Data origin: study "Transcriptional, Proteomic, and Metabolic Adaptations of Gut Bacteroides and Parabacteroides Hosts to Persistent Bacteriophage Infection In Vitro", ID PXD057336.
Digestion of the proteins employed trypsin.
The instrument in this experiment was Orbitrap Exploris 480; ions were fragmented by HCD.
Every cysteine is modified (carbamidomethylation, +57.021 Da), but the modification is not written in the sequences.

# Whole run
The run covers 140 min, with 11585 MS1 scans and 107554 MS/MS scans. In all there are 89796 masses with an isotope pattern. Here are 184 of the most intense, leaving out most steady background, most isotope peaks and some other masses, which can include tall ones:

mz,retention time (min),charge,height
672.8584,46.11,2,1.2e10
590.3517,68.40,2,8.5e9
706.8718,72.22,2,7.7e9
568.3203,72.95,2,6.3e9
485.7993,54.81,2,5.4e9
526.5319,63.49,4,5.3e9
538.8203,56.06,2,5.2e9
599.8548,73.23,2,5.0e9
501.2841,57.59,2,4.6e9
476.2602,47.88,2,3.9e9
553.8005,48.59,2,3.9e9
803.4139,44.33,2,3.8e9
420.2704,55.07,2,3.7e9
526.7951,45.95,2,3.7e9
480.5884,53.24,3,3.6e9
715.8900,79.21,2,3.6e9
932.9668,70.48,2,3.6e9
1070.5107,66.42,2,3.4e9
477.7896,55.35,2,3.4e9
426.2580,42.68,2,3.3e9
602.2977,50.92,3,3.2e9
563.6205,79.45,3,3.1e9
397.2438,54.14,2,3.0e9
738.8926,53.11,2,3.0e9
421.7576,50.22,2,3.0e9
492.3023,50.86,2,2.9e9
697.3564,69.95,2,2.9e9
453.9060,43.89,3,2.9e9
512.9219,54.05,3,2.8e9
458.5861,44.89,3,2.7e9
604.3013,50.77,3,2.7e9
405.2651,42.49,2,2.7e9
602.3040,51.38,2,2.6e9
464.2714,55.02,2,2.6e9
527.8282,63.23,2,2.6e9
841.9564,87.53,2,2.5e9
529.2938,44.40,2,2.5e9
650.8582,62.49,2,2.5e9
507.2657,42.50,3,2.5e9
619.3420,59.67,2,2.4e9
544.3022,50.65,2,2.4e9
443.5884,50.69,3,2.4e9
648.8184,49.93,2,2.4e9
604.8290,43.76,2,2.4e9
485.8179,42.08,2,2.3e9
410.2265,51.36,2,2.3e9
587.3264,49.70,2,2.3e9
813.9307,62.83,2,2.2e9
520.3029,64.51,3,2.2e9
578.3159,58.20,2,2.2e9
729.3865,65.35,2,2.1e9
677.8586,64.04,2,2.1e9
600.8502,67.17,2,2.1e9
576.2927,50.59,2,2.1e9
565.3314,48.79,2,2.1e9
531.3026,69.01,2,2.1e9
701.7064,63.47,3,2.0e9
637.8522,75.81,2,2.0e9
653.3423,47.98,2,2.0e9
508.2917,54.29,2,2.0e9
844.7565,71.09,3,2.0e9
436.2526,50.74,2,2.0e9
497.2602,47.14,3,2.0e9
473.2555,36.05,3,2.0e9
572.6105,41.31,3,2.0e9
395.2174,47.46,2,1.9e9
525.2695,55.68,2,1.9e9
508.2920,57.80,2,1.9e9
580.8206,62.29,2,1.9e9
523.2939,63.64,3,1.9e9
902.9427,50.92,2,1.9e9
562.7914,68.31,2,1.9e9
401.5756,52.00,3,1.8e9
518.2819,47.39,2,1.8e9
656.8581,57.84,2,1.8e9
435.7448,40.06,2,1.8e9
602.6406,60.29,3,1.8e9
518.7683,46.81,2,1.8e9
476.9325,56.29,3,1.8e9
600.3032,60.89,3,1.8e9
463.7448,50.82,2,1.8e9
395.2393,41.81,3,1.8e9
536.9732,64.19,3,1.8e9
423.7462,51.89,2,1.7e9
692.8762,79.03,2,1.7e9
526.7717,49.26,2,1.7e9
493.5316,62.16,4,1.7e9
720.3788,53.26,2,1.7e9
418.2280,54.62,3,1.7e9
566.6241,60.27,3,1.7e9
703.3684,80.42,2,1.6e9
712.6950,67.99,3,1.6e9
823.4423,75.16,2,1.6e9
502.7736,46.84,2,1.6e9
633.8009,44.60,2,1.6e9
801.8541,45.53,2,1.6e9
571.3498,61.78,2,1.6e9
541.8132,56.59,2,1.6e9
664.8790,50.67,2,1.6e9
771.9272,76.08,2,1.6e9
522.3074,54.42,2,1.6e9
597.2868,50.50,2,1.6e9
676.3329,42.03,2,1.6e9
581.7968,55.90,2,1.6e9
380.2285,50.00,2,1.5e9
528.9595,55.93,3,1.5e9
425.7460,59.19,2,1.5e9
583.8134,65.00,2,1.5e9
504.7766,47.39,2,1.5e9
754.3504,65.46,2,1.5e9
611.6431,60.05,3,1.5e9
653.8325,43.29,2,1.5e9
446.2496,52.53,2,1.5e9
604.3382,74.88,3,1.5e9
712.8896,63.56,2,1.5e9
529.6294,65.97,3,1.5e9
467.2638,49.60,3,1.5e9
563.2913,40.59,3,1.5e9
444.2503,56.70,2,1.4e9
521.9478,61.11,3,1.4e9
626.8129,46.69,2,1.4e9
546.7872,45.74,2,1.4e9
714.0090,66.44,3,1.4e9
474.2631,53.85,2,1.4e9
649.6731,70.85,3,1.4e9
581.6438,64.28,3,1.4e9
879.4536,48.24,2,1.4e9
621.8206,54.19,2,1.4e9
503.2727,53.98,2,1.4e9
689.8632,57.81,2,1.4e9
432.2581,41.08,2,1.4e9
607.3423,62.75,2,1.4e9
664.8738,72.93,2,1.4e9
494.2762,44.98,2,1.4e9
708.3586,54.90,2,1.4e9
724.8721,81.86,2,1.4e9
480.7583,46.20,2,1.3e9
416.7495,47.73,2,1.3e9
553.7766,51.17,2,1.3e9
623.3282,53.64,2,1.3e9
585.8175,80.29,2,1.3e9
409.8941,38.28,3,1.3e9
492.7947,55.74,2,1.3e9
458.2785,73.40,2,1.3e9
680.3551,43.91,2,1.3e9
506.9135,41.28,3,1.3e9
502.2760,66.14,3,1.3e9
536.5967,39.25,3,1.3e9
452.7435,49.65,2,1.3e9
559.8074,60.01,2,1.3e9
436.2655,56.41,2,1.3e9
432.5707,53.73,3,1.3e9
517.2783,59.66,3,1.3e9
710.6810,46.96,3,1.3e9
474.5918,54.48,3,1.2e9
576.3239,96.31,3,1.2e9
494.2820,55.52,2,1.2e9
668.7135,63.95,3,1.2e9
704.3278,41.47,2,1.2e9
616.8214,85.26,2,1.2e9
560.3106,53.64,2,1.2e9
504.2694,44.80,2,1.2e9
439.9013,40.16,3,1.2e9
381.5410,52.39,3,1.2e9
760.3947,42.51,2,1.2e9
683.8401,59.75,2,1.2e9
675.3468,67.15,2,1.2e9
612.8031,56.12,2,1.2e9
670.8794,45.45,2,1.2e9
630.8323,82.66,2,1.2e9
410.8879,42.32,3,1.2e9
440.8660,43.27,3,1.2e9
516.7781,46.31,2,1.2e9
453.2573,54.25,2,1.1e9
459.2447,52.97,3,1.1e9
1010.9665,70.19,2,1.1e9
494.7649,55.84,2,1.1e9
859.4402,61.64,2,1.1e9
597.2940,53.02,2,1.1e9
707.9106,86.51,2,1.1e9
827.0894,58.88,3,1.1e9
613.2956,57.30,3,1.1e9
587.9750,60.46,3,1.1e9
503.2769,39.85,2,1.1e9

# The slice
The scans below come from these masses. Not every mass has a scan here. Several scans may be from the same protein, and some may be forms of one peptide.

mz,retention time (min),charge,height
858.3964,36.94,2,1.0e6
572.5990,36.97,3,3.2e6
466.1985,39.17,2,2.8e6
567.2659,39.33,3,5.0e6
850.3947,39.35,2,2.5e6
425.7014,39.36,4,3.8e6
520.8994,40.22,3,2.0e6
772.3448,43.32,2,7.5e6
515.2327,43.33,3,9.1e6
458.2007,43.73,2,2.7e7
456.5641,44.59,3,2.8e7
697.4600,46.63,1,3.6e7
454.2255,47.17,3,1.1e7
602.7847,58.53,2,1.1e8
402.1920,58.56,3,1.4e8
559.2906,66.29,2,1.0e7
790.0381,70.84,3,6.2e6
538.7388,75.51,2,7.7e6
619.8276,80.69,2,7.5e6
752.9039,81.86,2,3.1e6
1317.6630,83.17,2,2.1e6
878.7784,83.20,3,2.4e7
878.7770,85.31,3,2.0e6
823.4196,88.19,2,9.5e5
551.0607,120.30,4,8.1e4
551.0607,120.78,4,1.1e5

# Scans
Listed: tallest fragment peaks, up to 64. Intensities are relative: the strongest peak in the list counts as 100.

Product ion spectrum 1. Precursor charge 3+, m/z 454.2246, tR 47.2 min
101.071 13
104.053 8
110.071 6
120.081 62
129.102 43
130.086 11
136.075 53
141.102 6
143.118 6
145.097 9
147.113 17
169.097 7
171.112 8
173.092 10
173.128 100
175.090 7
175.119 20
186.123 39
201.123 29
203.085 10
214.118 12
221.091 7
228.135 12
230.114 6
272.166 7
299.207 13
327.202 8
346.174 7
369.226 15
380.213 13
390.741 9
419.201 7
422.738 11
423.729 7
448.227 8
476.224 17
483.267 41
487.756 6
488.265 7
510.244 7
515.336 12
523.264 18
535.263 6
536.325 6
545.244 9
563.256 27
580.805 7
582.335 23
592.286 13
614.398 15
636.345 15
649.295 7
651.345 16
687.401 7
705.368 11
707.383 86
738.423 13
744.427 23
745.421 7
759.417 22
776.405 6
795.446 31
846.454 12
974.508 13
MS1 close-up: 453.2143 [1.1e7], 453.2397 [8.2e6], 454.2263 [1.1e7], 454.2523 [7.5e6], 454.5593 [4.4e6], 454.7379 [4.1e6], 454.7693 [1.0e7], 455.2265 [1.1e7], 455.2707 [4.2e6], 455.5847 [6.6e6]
Fragment ions: 147.11: y1 +K, 651.35: y5, 419.20: b3 +RDF, 476.22: b4 +G, 563.26: b5 +S, 129.10: y1-H2O, 130.09: y1-NH3, 545.24: b5-H2O, 535.26: a5, 448.23: p-H2O^3, 120.08: imm(F)
Ranking:
1. RDFGSFDNFKK	firm
Probable co-eluting peptide: LGGVVPNPR [z=2] - 171.11: b2, 175.12: y1, 228.14: b3, 327.20: b4, 483.27: y4, 582.34: y5, 738.42: y7, 795.45: y8

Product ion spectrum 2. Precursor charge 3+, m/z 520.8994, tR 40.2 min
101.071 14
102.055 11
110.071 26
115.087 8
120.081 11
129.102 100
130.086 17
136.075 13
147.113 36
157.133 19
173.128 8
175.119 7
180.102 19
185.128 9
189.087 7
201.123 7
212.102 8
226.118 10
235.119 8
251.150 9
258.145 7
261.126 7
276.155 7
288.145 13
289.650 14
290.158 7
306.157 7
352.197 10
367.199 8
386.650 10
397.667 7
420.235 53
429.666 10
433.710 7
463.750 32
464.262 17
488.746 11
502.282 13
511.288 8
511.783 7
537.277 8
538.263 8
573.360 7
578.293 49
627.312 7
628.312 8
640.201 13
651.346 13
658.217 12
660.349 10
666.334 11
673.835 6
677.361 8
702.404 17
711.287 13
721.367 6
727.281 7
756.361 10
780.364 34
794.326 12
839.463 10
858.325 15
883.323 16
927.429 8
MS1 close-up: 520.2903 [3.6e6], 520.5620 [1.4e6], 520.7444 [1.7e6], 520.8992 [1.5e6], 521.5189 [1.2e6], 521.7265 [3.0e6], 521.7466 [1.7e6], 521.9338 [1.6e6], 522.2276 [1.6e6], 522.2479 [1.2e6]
Fragment ions: 147.11: y1 +K, 367.20: y3 +YG, 578.29: y5 +PN, 289.65: y5^2, 677.36: y6 +V, 658.22: b5, 883.32: b7 +PQ, 129.10: y1-H2O, 130.09: y1-NH3, 640.20: b5-H2O, 102.06: a1, 101.07: imm(Q), 110.07: imm(H), 136.08: imm(Y)
Ranking:
1. EM[+15.9949]HEDPQVPNYGK selected as M+1	fair
2. EMH[+15.9949]EDPQVPNYGK selected as M+1	speculative

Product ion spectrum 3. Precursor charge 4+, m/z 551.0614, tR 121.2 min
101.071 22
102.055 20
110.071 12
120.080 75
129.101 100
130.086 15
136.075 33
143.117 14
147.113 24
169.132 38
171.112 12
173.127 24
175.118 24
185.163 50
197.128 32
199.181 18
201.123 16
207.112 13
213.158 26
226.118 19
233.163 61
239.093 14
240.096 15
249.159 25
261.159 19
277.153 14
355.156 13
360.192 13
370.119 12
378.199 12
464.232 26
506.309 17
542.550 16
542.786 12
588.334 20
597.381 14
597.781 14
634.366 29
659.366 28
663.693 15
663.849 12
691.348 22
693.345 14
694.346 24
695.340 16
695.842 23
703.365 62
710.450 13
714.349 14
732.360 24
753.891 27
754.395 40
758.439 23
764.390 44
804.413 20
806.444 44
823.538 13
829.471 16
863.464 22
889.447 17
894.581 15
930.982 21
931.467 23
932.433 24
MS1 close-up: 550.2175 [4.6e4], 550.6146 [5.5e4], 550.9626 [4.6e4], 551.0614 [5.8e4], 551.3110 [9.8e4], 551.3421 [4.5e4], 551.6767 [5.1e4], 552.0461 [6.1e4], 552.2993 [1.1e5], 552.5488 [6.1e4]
Fragment ions: 175.12: y1 +R, 764.39: y6, 863.46: y7 +V, 703.37: y12^2, 753.89: y13^2 +T, 804.41: y14^2 +T, 930.98: y17^2 +PGV, 663.69: y18^3 +K, 213.16: b2 +LV, 185.16: a2, 102.06: imm(E), 120.08: imm(F), 754.40: y13^2+i
Ranking:
1. LVKPGVTTGELDKVAEEFIR	good
Probable co-eluting peptide: KINQILLAVADAALAK [z=3] - 147.11: y1, 588.33: y6, 659.37: y7, 710.45: b6, 758.44: y8, 823.54: b7, 829.47: y9

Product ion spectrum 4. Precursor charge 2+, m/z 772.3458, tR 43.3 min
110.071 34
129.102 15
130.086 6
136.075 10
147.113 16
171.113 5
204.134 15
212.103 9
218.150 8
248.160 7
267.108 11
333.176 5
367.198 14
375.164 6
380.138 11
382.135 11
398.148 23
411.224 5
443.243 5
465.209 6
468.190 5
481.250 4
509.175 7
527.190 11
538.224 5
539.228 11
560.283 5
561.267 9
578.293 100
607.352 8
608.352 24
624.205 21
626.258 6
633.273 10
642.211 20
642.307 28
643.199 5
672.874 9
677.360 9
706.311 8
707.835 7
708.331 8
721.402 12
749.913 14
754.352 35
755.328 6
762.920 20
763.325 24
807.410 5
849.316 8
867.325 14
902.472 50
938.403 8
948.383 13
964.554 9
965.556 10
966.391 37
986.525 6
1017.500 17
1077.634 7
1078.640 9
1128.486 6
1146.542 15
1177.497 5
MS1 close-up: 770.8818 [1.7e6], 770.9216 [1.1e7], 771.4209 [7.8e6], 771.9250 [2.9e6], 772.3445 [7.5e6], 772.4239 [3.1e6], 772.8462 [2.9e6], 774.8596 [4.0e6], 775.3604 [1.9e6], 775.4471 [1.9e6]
Fragment ions: 147.11: y1 +K, 204.13: y2 +G, 367.20: y3 +Y, 578.29: y5 +PN, 677.36: y6 +V, 902.47: y8 +PQ, 1017.50: y9 +D, 1146.54: y10 +E, 642.31: y11^2 +H, 398.15: b3 +EMH, 527.19: b4 +E, 867.33: b7 +DPQ, 966.39: b8 +V, 1177.50: b10 +PN, 129.10: y1-H2O, 130.09: y1-NH3, 561.27: y5-NH3, 380.14: b3-H2O, 509.18: b4-H2O, 624.21: b5-H2O, 849.32: b7-H2O, 948.38: b8-H2O, 938.40: a8, 212.10: internal PN, 267.11: internal HE, 375.16: internal PNY, 382.14: internal HED, 110.07: imm(H), 136.08: imm(Y)
Ranking:
1. EMHEDPQVPNYGK	firm

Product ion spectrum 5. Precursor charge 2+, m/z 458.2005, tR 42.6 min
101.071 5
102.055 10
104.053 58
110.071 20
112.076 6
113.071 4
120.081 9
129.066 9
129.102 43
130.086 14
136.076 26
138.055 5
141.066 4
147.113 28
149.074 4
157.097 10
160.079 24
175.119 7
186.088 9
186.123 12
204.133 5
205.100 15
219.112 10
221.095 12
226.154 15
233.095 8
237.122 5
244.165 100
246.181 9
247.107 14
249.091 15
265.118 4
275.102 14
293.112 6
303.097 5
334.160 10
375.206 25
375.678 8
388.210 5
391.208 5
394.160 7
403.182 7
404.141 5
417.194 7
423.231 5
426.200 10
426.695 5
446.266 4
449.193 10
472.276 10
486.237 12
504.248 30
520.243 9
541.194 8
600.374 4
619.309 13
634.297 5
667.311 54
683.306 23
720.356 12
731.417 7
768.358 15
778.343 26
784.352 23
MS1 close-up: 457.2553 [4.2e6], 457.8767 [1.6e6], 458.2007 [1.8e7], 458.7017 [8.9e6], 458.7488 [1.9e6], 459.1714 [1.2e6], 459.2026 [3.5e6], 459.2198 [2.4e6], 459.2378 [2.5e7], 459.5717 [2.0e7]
Fragment ions: 147.11: y1 +K, 244.17: y2 +P, 375.21: y3 +M, 504.25: y4 +E, 667.31: y5 +Y, 334.16: y5^2, 768.36: y6 +T, 249.09: b2 +M[+15.9949]T, 541.19: b4 +YE, 129.10: y1-H2O, 130.09: y1-NH3, 226.15: y2-H2O, 486.24: y4-H2O, 375.68: y6-H2O^2, 221.10: a2, 426.20: p-CH4SO^2, 449.19: p-H2O^2, 237.12: internal TY-CO, 247.11: internal TY-H2O, 265.12: internal TY, 275.10: internal YE-H2O, 293.11: internal YE, 394.16: internal TYE, 102.06: imm(E), 104.05: imm(M), 136.08: imm(Y)
Ranking:
1. M[+15.9949]TYEMPK	firm

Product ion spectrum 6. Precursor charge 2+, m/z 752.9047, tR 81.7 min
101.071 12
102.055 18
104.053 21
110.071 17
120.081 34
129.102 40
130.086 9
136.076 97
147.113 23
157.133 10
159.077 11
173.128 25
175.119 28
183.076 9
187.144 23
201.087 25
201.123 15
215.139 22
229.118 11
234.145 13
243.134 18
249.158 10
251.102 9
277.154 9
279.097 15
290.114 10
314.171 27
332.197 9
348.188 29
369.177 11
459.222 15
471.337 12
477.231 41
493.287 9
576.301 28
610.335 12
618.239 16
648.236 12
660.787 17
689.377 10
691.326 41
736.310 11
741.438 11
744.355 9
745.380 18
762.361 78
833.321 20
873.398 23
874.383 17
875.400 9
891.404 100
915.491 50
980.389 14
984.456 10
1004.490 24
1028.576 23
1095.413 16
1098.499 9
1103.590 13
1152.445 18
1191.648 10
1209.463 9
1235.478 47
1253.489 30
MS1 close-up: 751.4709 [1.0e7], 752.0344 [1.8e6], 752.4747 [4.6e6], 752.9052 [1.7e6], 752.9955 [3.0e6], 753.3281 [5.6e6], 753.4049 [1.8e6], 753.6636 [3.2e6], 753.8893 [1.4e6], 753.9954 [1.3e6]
Fragment ions: 147.11: y1 +K, 332.20: y3 +QG, 745.38: y7, 915.49: y9 +GI, 1028.58: y10 +I, 1191.65: y11 +Y, 201.09: b2 +EA, 314.17: b3 +L, 477.23: b4 +Y, 129.10: y1-H2O, 130.09: y1-NH3, 183.08: b2-H2O, 459.22: b4-H2O, 102.06: a1, 101.07: imm(Q), 136.08: imm(Y)
Ranking:
1. EALYIGIENAVQGK	firm
Probable co-eluting peptide: YDTMHGQFDGTIEADVENSK [z=3] - 234.15: y2, 279.10: b2, 348.19: y3, 576.30: y5, 691.33: y6, 762.36: y7, 833.32: b7, 891.40: y8, 980.39: b8, 1004.49: y9, 1095.41: b9, 1152.45: b10, 1253.49: b11

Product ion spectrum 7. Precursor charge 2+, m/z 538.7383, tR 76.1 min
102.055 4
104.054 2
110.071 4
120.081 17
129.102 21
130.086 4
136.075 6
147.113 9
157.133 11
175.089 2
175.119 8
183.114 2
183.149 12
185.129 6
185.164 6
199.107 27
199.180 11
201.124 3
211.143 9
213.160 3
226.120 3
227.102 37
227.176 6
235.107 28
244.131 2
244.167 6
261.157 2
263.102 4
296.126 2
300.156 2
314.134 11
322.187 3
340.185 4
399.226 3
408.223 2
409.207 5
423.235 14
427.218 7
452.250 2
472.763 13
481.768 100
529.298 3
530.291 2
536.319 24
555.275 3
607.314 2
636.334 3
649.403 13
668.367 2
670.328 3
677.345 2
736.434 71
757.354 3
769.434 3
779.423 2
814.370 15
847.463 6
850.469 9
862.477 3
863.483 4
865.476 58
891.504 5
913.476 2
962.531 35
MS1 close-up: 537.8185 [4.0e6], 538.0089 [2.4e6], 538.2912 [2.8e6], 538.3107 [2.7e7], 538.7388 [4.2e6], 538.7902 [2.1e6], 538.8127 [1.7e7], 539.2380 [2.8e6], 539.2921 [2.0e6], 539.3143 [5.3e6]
Fragment ions: 147.11: y1 +K, 408.22: y3 +NF, 757.35: y6 +SFD, 814.37: y7 +G, 263.10: b2 +DF, 129.10: y1-H2O, 130.09: y1-NH3, 235.11: a2, 120.08: imm(F)
Ranking:
1. DFGSFDNFK	good
Probable co-eluting peptide: IPESIITFR [z=2] - 175.12: y1, 211.14: b2, 322.19: y2, 340.19: b3, 423.24: y3, 427.22: b4, 536.32: y4, 649.40: y5, 736.43: y6, 865.48: y7, 962.53: y8

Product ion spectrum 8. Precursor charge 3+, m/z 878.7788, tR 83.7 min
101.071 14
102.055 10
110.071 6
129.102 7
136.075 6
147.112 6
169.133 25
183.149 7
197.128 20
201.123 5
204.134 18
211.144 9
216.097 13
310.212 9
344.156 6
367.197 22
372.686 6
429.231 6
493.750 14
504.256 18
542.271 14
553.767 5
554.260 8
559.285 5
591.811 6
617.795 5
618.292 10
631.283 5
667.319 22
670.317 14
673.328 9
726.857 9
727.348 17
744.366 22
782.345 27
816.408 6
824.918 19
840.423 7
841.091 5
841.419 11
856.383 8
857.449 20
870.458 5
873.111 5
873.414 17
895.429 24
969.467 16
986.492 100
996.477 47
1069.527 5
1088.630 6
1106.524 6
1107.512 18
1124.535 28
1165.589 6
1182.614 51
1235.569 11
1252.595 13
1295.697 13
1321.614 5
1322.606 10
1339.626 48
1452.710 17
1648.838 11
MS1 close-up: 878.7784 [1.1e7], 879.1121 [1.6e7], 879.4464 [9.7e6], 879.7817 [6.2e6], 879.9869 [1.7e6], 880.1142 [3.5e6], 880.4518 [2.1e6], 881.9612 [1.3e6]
Fragment ions: 147.11: y1 +K, 204.13: y2 +G, 367.20: y3 +Y, 504.26: y4 +H, 667.32: y5 +Y, 782.35: y6 +D, 895.43: y7 +I, 996.48: y8 +T, 1124.54: y9 +Q, 1252.60: y10 +Q, 1339.63: y11 +S, 670.32: y11^2, 1452.71: y12 +I, 726.86: y12^2, 1648.84: y14 +PV, 824.92: y14^2, 211.14: b2 +LP, 559.29: b5 +YAN, 673.33: b6 +N, 744.37: b7 +A, 857.45: b8 +L, 986.49: b9 +E, 1182.61: b11 +PV, 1295.70: b12 +I, 129.10: y1-H2O, 1106.52: y9-H2O, 1107.51: y9-NH3, 553.77: y9-H2O^2, 554.26: y9-NH3^2, 1235.57: y10-NH3, 617.80: y10-H2O^2, 618.29: y10-NH3^2, 1321.61: y11-H2O, 1322.61: y11-NH3, 816.41: y14-NH3^2, 840.42: b8-NH3, 969.47: b9-NH3, 1165.59: b11-NH3, 183.15: a2, 169.13: internal PV-CO, 197.13: internal PV, 201.12: internal IS, 216.10: internal SQ, 310.21: internal PVI, 344.16: internal SQQ, 631.28: internal PYANNA, 101.07: imm(Q), 102.06: imm(E), 110.07: imm(H), 136.08: imm(Y)
Ranking:
1. LPYANNALEPVISQQTIDYHYGK	good
2. PLYANNALEPVISQQTIDYHYGK	speculative

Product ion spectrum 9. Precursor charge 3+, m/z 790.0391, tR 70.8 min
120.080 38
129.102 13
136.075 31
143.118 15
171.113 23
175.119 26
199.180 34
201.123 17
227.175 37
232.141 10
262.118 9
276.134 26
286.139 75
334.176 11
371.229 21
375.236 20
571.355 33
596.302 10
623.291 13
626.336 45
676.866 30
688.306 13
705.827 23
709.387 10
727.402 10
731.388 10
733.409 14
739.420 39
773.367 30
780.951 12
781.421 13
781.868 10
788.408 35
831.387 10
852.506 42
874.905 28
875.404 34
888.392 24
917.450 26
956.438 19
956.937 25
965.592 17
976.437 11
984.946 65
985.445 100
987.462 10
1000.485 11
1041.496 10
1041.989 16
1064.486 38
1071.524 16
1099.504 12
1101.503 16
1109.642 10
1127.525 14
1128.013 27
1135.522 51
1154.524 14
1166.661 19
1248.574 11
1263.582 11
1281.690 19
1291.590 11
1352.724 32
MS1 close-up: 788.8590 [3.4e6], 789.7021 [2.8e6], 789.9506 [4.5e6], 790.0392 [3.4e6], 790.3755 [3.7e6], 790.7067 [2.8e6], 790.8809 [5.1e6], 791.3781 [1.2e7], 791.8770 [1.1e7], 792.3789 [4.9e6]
Fragment ions: 175.12: y1 +R, 1154.52: y10, 1291.59: y11 +H, 831.39: y14^2 +IQE, 874.91: y15^2 +S, 956.44: y16^2 +Y, 984.95: y17^2 +G, 1041.50: y18^2 +I, 171.11: b2 +LG, 286.14: b3 +D, 976.44: y17-NH3^2, 143.12: a2, 334.18: internal IGY, 120.08: imm(F), 136.08: imm(Y), 875.40: y15^2+i, 956.94: y16^2+i, 985.45: y17^2+i, 1041.99: y18^2+i
Ranking:
1. LGDIGYSIQEHCESNSFGVVR selected as M+1	firm

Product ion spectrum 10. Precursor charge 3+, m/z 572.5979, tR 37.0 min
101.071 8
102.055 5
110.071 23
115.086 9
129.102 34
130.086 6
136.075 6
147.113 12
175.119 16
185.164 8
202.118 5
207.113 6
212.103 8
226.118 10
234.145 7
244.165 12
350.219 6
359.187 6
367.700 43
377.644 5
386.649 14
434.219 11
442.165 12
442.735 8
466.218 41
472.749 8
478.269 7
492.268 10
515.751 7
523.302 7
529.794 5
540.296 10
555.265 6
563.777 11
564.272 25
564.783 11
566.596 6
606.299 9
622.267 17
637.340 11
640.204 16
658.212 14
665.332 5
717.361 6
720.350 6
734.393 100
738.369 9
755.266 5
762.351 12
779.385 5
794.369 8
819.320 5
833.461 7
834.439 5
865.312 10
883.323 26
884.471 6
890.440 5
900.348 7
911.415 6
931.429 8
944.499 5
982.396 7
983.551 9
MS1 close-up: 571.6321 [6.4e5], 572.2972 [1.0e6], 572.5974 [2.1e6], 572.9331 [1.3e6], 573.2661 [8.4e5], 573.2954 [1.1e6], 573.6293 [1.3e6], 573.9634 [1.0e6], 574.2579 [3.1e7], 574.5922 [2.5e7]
Fragment ions: 175.12: y1 +R, 523.30: y4 +YGK, 637.34: y5 +N, 734.39: y6 +P, 367.70: y6^2, 833.46: y7 +V, 529.79: y9^2 +PQ, 720.35: y12^2 +HED, 658.21: b5, 755.27: b6 +P, 883.32: b7 +Q, 442.17: b7^2, 982.40: b8 +V, 717.36: y6-NH3, 359.19: y6-NH3^2, 944.50: y8-NH3, 472.75: y8-NH3^2, 640.20: b5-H2O, 819.32: b7-CH4SO, 865.31: b7-H2O, 102.06: a1, 566.60: p-H2O^3, 212.10: internal PN, 226.12: internal PQ, 101.07: imm(Q), 110.07: imm(H), 136.08: imm(Y)
Ranking:
1. EM[+15.9949]HEDPQVPNYGKR	firm

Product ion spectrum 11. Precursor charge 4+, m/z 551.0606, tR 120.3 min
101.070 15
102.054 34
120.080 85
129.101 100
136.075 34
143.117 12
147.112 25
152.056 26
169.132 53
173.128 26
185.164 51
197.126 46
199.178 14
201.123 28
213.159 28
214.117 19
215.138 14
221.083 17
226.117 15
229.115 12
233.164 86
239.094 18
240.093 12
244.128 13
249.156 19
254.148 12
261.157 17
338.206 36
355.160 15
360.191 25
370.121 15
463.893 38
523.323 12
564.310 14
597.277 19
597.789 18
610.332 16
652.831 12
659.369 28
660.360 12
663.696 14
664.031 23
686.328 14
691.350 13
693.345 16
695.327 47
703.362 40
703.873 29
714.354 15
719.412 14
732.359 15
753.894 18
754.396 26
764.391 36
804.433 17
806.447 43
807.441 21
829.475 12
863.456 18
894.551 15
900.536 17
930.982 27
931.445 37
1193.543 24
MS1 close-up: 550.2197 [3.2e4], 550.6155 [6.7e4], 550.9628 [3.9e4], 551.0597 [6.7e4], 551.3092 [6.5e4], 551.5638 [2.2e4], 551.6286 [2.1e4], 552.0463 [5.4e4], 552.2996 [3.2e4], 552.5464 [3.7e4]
Same precursor as scan 3. Shared peaks include that scan's b2, y6, y7, y12^2, y13^2, y17^2 and y18^3.
Fragment ions: 564.31: y4, 693.35: y5 +E, 764.39: y6 +A, 863.46: y7 +V, 610.33: y10^2 +LDK, 703.36: y12^2 +GE, 753.89: y13^2 +T, 930.98: y17^2, 663.70: y18^3 +K, 213.16: b2 +LV, 719.41: b14^2, 185.16: a2, 254.15: internal PGV, 102.05: imm(E), 120.08: imm(F), 664.03: y18^3+i, 754.40: y13^2+i
Ranking:
1. LVKPGVTTGELDKVAEEFIR	firm

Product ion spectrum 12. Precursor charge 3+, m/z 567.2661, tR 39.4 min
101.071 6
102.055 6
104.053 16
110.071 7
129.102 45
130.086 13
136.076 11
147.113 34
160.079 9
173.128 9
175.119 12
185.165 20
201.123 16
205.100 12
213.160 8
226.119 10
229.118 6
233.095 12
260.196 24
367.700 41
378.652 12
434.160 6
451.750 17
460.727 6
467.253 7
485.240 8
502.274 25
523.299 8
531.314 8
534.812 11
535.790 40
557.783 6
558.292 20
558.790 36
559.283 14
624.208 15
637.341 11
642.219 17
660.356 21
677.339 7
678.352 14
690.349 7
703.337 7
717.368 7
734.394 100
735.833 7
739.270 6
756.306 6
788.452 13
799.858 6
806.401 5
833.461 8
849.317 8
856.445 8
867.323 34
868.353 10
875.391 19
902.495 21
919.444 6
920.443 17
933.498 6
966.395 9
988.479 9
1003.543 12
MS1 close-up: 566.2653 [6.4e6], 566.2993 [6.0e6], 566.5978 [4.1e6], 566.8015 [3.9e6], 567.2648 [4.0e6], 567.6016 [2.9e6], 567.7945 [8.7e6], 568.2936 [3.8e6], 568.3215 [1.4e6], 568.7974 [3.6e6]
Relative to scan 10, this peptide measures about 16.00 Da lighter. The peaks in common include that scan's y1, y4, y5, y6, y6^2 and y7. Moved by the same mass: that scan's b5 to 642.22, b6 to 739.27, b7 to 867.32, b8 to 966.40.
Fragment ions: 175.12: y1 +R, 523.30: y4 +YGK, 637.34: y5 +N, 734.39: y6 +P, 367.70: y6^2, 833.46: y7 +V, 642.22: b5, 739.27: b6 +P, 867.32: b7 +Q, 966.40: b8 +V, 717.37: y6-NH3, 624.21: b5-H2O, 849.32: b7-H2O, 102.06: a1, 233.10: a2, 101.07: imm(Q), 104.05: imm(M), 110.07: imm(H), 136.08: imm(Y)
Ranking:
1. EMHEDPQVPNYGKR	firm

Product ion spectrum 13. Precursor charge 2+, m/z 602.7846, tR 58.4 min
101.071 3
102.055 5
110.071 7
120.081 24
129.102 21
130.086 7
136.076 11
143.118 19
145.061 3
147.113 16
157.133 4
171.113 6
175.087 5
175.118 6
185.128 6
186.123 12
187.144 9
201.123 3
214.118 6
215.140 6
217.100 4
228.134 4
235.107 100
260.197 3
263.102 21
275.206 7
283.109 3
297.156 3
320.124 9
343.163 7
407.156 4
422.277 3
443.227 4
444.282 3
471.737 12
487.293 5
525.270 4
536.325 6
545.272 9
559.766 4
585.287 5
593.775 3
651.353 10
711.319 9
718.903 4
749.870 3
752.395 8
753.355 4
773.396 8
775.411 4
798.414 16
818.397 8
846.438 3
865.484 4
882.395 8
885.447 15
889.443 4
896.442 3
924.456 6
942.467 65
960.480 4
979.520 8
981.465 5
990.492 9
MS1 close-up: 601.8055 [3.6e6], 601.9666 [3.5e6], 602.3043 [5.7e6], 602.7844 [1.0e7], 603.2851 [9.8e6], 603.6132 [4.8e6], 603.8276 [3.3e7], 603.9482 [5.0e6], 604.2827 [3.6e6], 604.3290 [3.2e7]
Relative to scan 7, this peptide measures about 128.09 Da heavier. The peaks in common include that scan's b2 and y1. Shifted by that mass: scan 7's y6 to 885.45 (y7 here), y7 to 942.47 (y8 here).
Fragment ions: 147.11: y1 +K, 275.21: y2 +K, 422.28: y3 +F, 798.41: y6 +FDN, 885.45: y7 +S, 443.23: y7^2, 942.47: y8 +G, 471.74: y8^2, 545.27: y9^2 +F, 263.10: b2 +DF, 320.12: b3 +G, 407.16: b4 +S, 129.10: y1-H2O, 130.09: y1-NH3, 924.46: y8-H2O, 235.11: a2, 593.78: p-H2O^2, 145.06: internal GS, 120.08: imm(F)
Ranking:
1. DFGSFDNFKK	firm

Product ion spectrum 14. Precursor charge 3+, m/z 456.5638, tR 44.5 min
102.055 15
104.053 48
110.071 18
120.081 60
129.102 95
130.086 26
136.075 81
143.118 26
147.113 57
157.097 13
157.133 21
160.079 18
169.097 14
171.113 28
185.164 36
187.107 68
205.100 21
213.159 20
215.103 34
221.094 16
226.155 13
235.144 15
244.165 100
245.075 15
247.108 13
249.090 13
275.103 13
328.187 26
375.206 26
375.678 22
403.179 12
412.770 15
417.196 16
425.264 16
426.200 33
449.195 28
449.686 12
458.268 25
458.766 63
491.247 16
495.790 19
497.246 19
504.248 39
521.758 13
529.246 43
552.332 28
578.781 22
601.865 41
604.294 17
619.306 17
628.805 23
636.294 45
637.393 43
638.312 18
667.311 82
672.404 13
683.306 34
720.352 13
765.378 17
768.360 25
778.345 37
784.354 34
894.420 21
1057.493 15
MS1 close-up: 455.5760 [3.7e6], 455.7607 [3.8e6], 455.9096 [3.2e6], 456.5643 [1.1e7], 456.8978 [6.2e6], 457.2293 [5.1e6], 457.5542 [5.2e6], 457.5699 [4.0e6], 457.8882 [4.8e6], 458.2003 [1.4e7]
Against scan 5, this peptide measures about 452.28 Da heavier. The peaks in common include scan 5's y1, y2, y3, y4 and y5.
Fragment ions: 147.11: y1 +K, 244.17: y2 +P, 375.21: y3 +M, 504.25: y4 +E, 667.31: y5 +Y, 375.68: y6^2 +T[-18.0106], 449.20: y7^2 +M[+15.9949], 129.10: y1-H2O, 130.09: y1-NH3, 226.16: y2-H2O, 417.20: y7-CH4SO^2, 102.06: imm(E), 104.05: imm(M), 136.08: imm(Y)
Ranking:
1. MLIIM[+15.9949]T[-18.0106]YEMPK	tentative
2. M[+15.9949]LIIMT[-18.0106]YEMPK	speculative

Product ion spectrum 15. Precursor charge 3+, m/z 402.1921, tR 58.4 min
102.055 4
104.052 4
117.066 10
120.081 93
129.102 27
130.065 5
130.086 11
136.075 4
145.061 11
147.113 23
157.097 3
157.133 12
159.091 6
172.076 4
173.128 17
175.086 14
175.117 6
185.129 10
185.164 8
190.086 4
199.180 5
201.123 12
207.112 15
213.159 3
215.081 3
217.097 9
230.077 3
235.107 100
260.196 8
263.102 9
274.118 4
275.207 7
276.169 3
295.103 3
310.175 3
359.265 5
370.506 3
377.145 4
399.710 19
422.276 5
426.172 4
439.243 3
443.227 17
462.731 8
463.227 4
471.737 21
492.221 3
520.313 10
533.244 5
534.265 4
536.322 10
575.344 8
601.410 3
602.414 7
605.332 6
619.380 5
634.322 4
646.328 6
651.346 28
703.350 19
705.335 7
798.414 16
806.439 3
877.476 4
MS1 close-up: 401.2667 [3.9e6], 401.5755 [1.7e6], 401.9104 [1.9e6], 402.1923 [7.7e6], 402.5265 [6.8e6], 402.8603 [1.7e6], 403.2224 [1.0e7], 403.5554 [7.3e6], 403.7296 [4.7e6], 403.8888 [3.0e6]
Same neutral mass as scan 13, at another charge and at about the same time. Recurring here: that scan's b2, y1, y2, y3, y6, y7^2 and y8^2.
Fragment ions: 147.11: y1 +K, 275.21: y2 +K, 422.28: y3 +F, 536.32: y4 +N, 651.35: y5 +D, 798.41: y6 +F, 399.71: y6^2, 443.23: y7^2 +S, 471.74: y8^2 +G, 263.10: b2 +DF, 129.10: y1-H2O, 130.09: y1-NH3, 634.32: y5-NH3, 462.73: y8-H2O^2, 463.23: y8-NH3^2, 235.11: a2, 117.07: internal GS-CO, 145.06: internal GS, 230.08: internal DN, 276.17: internal FK, 377.15: internal FDN, 120.08: imm(F)
Ranking:
1. DFGSFDNFKK	firm

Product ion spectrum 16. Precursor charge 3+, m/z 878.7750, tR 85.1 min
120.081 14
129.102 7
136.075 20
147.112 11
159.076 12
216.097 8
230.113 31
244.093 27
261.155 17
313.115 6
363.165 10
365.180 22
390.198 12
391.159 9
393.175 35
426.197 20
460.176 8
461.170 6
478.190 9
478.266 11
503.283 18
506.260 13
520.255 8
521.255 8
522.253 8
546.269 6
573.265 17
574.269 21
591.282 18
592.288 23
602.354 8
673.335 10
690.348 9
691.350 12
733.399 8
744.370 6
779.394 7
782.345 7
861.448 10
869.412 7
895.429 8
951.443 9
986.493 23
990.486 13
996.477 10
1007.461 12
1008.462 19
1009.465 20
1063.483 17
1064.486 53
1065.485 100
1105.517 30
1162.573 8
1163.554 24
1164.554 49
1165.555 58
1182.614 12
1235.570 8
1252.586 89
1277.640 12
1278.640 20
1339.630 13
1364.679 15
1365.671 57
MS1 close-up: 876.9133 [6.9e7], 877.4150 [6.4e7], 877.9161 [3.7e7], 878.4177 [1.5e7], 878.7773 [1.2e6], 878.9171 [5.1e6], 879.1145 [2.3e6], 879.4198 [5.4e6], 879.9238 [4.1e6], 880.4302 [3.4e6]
The same precursor as scan 8. Recurring here: scan 8's b9, b11, y1, y6, y7, y8, y10 and y11.
Fragment ions: 147.11: y1 +K, 782.35: y6, 895.43: y7 +I, 996.48: y8 +T, 1252.59: y10 +QQ, 1339.63: y11 +S, 673.34: b6, 744.37: b7 +A, 986.49: b9 +LE, 1182.61: b11 +PV, 129.10: y1-H2O, 1235.57: y10-NH3, 136.08: imm(Y)
Ranking:
1. LPYANNALEPVISQQTIDYHYGK	good
Probable co-eluting peptide: TGAYIFDEQMVLNEK [z=2] - 159.08: b2, 230.11: b3, 390.20: y3, 393.18: b4, 503.28: y4, 506.26: b5, 602.35: y5, 861.45: y7, 990.49: y8, 1105.52: y9, 1365.67: y11

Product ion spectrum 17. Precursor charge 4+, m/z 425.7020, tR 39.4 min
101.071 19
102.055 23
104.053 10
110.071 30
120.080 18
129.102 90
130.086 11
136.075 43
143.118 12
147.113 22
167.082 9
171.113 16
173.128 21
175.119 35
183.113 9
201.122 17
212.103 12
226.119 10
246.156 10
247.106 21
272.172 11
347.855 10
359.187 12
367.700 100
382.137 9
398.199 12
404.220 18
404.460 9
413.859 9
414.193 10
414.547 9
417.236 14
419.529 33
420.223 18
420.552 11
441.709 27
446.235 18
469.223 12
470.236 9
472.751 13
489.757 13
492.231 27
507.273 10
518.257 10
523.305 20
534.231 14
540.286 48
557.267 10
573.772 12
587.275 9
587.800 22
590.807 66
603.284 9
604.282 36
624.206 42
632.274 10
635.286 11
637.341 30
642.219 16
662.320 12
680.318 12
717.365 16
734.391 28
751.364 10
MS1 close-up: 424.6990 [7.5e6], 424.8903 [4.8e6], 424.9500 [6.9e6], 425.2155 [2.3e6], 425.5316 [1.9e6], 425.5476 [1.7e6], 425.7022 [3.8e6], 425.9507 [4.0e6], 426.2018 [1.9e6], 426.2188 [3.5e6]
Same neutral mass as scan 12, in a different charge state and at about the same time. The peaks in common include scan 12's b5, y1, y5, y6 and y6^2.
Fragment ions: 175.12: y1 +R, 637.34: y5, 734.39: y6 +P, 367.70: y6^2, 417.24: y7^2 +V, 642.22: b5, 717.37: y6-NH3, 359.19: y6-NH3^2, 472.75: y8-NH3^2, 624.21: b5-H2O, 102.06: a1, 382.14: internal HED, 101.07: imm(Q), 104.05: imm(M), 110.07: imm(H), 136.08: imm(Y)
Ranking:
1. EMHEDPQVPNYGKR	good

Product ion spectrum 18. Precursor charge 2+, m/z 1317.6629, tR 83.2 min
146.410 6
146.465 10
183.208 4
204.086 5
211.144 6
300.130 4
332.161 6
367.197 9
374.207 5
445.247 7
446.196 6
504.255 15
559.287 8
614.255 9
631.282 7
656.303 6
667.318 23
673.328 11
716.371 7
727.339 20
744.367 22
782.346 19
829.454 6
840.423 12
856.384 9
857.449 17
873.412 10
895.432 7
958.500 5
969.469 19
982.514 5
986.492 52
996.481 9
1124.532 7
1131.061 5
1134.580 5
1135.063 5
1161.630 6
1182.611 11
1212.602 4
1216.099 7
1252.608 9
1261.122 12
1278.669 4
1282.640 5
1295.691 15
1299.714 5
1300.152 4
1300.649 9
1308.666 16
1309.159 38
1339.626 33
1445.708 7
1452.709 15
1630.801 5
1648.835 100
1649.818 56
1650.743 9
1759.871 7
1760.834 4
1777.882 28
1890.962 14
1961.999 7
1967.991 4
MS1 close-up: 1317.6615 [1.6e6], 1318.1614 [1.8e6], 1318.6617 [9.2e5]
The same neutral mass as scan 8, at another charge. Shared peaks include scan 8's y6, y7, y8, y9, y10, y11, y12 and y14.
Fragment ions: 367.20: y3 +YGK, 504.26: y4 +H, 667.32: y5 +Y, 782.35: y6 +D, 895.43: y7 +I, 996.48: y8 +T, 1124.53: y9 +Q, 1252.61: y10 +Q, 1339.63: y11 +S, 1452.71: y12 +I, 1648.84: y14 +PV, 1777.88: y15 +E, 1890.96: y16 +L, 1962.00: y17 +A, 1131.06: y20^2 +ANN, 1212.60: y21^2 +Y, 1261.12: y22^2 +P, 211.14: b2 +LP, 374.21: b3 +Y, 445.25: b4 +A, 559.29: b5 +N, 673.33: b6 +N, 744.37: b7 +A, 857.45: b8 +L, 986.49: b9 +E, 1182.61: b11 +PV, 1295.69: b12 +I, 1967.99: b18, 1134.58: b20^2 +YH, 1216.10: b21^2 +Y, 1630.80: y14-H2O, 1759.87: y15-H2O, 1760.83: y15-NH3, 656.30: b6-NH3, 727.34: b7-NH3, 840.42: b8-NH3, 969.47: b9-NH3, 1278.67: b12-NH3, 716.37: a7, 829.45: a8, 958.50: a9, 1308.67: p-H2O^2, 1309.16: p-NH3^2, 300.13: internal ANN, 332.16: internal PYA, 631.28: internal PYANNA
Ranking:
1. LPYANNALEPVISQQTIDYHYGK	firm

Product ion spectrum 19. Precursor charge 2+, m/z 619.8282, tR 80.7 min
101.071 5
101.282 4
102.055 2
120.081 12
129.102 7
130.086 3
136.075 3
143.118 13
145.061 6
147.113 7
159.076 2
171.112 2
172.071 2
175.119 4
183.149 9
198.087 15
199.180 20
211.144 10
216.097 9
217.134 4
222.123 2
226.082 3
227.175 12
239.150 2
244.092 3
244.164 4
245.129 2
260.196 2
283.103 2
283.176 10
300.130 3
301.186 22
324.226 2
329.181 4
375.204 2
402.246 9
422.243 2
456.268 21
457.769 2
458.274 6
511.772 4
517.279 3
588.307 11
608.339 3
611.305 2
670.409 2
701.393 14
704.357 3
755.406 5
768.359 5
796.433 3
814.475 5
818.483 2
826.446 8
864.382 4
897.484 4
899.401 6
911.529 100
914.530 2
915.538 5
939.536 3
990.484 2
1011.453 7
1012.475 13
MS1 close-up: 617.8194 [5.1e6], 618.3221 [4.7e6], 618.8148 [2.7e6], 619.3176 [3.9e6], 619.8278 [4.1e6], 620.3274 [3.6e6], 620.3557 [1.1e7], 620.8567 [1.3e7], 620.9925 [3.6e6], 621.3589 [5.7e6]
Compared with scan 5, this peptide measures about 323.26 Da heavier. The peaks in common include scan 5's y1, y2, y3 and y6.
Fragment ions: 147.11: y1 +K, 244.16: y2 +P, 375.20: y3 +M, 768.36: y6 +TYE, 899.40: y7 +M, 1012.48: y8 +I, 227.18: b2 +LI, 129.10: y1-H2O, 130.09: y1-NH3, 199.18: a2, 611.31: p-NH3^2, 102.06: imm(E), 136.08: imm(Y)
Ranking:
1. LIIMTYEMPK	firm
Probable co-eluting peptide: GTGIPLIADGGLR [z=2] - 159.08: b2, 175.12: y1, 216.10: b3, 329.18: b4, 402.25: y4, 588.31: y6, 701.39: y7, 814.48: y8, 911.53: y9

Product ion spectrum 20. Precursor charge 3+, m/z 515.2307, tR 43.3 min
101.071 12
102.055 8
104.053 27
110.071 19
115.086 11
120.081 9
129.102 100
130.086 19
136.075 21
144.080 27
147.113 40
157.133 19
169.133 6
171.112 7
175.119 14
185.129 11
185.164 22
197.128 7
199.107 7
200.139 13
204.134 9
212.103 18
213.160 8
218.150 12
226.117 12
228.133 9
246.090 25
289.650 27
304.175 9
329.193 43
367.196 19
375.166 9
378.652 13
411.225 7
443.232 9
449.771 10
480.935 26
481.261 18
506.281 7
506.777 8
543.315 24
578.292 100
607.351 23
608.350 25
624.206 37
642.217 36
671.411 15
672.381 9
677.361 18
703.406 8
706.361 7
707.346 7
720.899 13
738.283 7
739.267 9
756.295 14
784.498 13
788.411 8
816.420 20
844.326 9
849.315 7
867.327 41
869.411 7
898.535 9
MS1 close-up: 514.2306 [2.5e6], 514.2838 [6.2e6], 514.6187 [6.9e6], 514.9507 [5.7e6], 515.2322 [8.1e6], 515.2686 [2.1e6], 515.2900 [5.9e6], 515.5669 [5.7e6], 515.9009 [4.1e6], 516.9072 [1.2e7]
Same neutral mass as scan 4, in a different charge state and at about the same time. Shared peaks include that scan's b7, y1, y2, y3, y5 and y6.
Fragment ions: 147.11: y1 +K, 204.13: y2 +G, 367.20: y3 +Y, 578.29: y5 +PN, 289.65: y5^2, 677.36: y6 +V, 642.22: b5, 739.27: b6 +P, 867.33: b7 +Q, 129.10: y1-H2O, 130.09: y1-NH3, 624.21: b5-H2O, 849.32: b7-H2O, 102.06: a1, 375.17: internal PNY, 101.07: imm(Q), 104.05: imm(M), 110.07: imm(H), 136.08: imm(Y)
Ranking:
1. EMHEDPQVPNYGK	firm

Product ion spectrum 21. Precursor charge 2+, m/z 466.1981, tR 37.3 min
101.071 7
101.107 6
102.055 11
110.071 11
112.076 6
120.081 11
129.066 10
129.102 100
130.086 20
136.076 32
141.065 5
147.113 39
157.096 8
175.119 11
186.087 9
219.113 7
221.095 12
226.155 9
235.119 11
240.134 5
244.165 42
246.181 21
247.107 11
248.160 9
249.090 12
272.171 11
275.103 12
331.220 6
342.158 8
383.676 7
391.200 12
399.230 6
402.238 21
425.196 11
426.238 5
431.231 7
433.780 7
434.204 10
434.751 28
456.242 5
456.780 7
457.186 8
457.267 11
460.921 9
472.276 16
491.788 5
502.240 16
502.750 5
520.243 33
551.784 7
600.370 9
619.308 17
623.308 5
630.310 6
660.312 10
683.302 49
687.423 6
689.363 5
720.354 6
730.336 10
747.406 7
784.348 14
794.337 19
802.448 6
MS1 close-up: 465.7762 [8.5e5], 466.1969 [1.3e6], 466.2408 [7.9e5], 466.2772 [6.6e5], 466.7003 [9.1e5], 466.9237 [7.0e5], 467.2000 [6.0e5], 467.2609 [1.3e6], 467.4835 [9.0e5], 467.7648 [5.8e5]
Relative to scan 5, this peptide measures about 16.00 Da heavier. Recurring here: that scan's b2, y1 and y2. Shifted by that mass, divided by the ion's charge: that scan's y3 to 391.20, y4 to 520.24, y5 to 683.30, y5^2 to 342.16, y6 to 784.35.
Fragment ions: 147.11: y1 +K, 244.17: y2 +P, 391.20: y3 +M[+15.9949], 520.24: y4 +E, 683.30: y5 +Y, 342.16: y5^2, 784.35: y6 +T, 249.09: b2 +M[+15.9949]T, 129.10: y1-H2O, 130.09: y1-NH3, 226.16: y2-H2O, 456.24: y4-CH4SO, 619.31: y5-CH4SO, 720.35: y6-CH4SO, 383.68: y6-H2O^2, 221.10: a2, 101.11: imm(K), 102.06: imm(E), 136.08: imm(Y)
Ranking:
1. M[+15.9949]TYEM[+15.9949]PK	firm

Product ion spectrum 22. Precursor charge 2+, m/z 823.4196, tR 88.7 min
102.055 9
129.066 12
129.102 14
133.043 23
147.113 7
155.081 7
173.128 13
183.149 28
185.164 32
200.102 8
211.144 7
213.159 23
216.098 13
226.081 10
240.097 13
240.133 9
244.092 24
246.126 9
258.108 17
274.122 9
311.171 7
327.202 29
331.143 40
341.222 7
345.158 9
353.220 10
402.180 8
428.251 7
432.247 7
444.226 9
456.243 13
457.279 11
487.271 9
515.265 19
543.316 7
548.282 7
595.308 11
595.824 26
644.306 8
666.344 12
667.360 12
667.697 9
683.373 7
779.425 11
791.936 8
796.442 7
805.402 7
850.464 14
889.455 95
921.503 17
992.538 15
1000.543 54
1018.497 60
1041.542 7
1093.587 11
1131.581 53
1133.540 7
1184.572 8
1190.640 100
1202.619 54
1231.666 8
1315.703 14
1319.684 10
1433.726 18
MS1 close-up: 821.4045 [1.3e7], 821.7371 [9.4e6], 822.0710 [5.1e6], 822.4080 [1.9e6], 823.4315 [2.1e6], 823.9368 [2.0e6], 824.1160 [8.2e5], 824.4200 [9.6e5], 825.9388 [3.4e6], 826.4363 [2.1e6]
Fragment ions: 548.28: y5, 889.46: y8 +PMI, 1018.50: y9 +E, 1131.58: y10 +I, 1202.62: y11 +A, 1315.70: y12 +I, 331.14: b3 +GLC, 444.23: b4 +I, 515.27: b5 +A, 487.27: a5, 345.16: internal CIA, 102.06: imm(E), 133.04: imm(C(cam))
Ranking:
1. GLCIAIEPMITQGSR	good

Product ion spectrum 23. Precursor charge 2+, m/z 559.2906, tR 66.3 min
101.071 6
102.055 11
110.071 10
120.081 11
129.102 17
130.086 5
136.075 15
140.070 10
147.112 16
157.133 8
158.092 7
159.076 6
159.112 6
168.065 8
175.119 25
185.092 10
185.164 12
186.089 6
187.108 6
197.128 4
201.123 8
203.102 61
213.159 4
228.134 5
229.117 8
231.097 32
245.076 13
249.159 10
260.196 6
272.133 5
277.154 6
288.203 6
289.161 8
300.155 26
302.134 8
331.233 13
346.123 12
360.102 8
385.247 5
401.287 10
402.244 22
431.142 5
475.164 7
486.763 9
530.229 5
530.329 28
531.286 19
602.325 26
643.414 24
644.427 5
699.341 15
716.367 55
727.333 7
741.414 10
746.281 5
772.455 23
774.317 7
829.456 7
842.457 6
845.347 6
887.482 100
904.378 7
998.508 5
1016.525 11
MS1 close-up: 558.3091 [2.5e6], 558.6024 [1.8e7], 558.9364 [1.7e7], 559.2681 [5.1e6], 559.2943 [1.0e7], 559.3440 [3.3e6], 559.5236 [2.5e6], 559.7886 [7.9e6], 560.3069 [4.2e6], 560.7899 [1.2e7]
Fragment ions: 175.12: y1 +R, 288.20: y2 +L, 401.29: y3 +L, 530.33: y4 +E, 643.41: y5 +I, 772.46: y6 +E, 887.48: y7 +D, 1016.53: y8 +E, 231.10: b2 +TE, 346.12: b3 +D, 475.16: b4 +E, 158.09: y1-NH3, 998.51: y8-H2O, 203.10: a2, 245.08: internal ED, 102.06: imm(E)
Ranking:
1. TEDEIELLR	firm
Probable co-eluting peptide: VSDIDEDAINAEINR [z=3] - 187.11: b2, 289.16: y2, 302.13: b3, 402.24: y3, 531.29: y4, 602.33: y5, 716.37: y6, 774.32: b7, 829.46: y7, 845.35: b8

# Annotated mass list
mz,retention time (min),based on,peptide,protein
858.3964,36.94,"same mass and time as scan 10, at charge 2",EM[+15.9949]HEDPQVPNYGKR,map
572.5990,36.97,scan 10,EM[+15.9949]HEDPQVPNYGKR,map
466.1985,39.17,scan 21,M[+15.9949]TYEM[+15.9949]PK,Superoxide dismutase (A0A3E4KTU0)
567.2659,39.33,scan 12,EMHEDPQVPNYGKR,map
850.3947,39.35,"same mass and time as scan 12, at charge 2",EMHEDPQVPNYGKR,map
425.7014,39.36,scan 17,EMHEDPQVPNYGKR,map
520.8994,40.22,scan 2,EM[+15.9949]HEDPQVPNYGK selected as M+1 (site uncertain),map
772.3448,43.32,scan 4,EMHEDPQVPNYGK,map
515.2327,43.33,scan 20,EMHEDPQVPNYGK,map
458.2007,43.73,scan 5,M[+15.9949]TYEMPK,Superoxide dismutase (A0A3E4KTU0)
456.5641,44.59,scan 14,MLIIM[+15.9949]T[-18.0106]YEMPK (uncertain),"Superoxide dismutase (A0A3E4KTU0), if the peptide is right"
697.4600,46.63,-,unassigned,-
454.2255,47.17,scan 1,RDFGSFDNFKK,Superoxide dismutase (A0A3E4KTU0)
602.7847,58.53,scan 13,DFGSFDNFKK,Superoxide dismutase (A0A3E4KTU0)
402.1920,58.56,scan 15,DFGSFDNFKK,Superoxide dismutase (A0A3E4KTU0)
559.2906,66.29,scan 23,TEDEIELLR,map
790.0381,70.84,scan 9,LGDIGYSIQEHCESNSFGVVR selected as M+1,map
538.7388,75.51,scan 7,DFGSFDNFK,Superoxide dismutase (A0A3E4KTU0)
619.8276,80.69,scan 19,LIIMTYEMPK,Superoxide dismutase (A0A3E4KTU0)
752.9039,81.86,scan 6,EALYIGIENAVQGK,map
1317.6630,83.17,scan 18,LPYANNALEPVISQQTIDYHYGK,Superoxide dismutase (A0A3E4KTU0)
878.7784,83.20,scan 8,LPYANNALEPVISQQTIDYHYGK,Superoxide dismutase (A0A3E4KTU0)
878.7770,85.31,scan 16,LPYANNALEPVISQQTIDYHYGK,Superoxide dismutase (A0A3E4KTU0)
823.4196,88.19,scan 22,GLCIAIEPMITQGSR,map
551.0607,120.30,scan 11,LVKPGVTTGELDKVAEEFIR,map
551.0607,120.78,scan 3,LVKPGVTTGELDKVAEEFIR,map

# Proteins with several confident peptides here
- Scans 1, 5, 7, 8, 13, 15, 16, 18, 19 and 21: 6 peptides of Superoxide dismutase (DW712_20810, A0A3E4KTU0, Bacteroides intestinalis). These scans cover residues 2-34 and 105-115 of its 198 residues. Scan 14 may belong here too.
- Scans 2, 3, 4, 6, 9, 10, 11, 12, 17, 20, 22 and 23: 7 peptides of Methionine aminopeptidase (map, A0A414L0N4, Bacteroides intestinalis). These scans cover residues 6-14, 30-49, 133-146, 148-168, 178-191 and 200-214 of its 265 residues.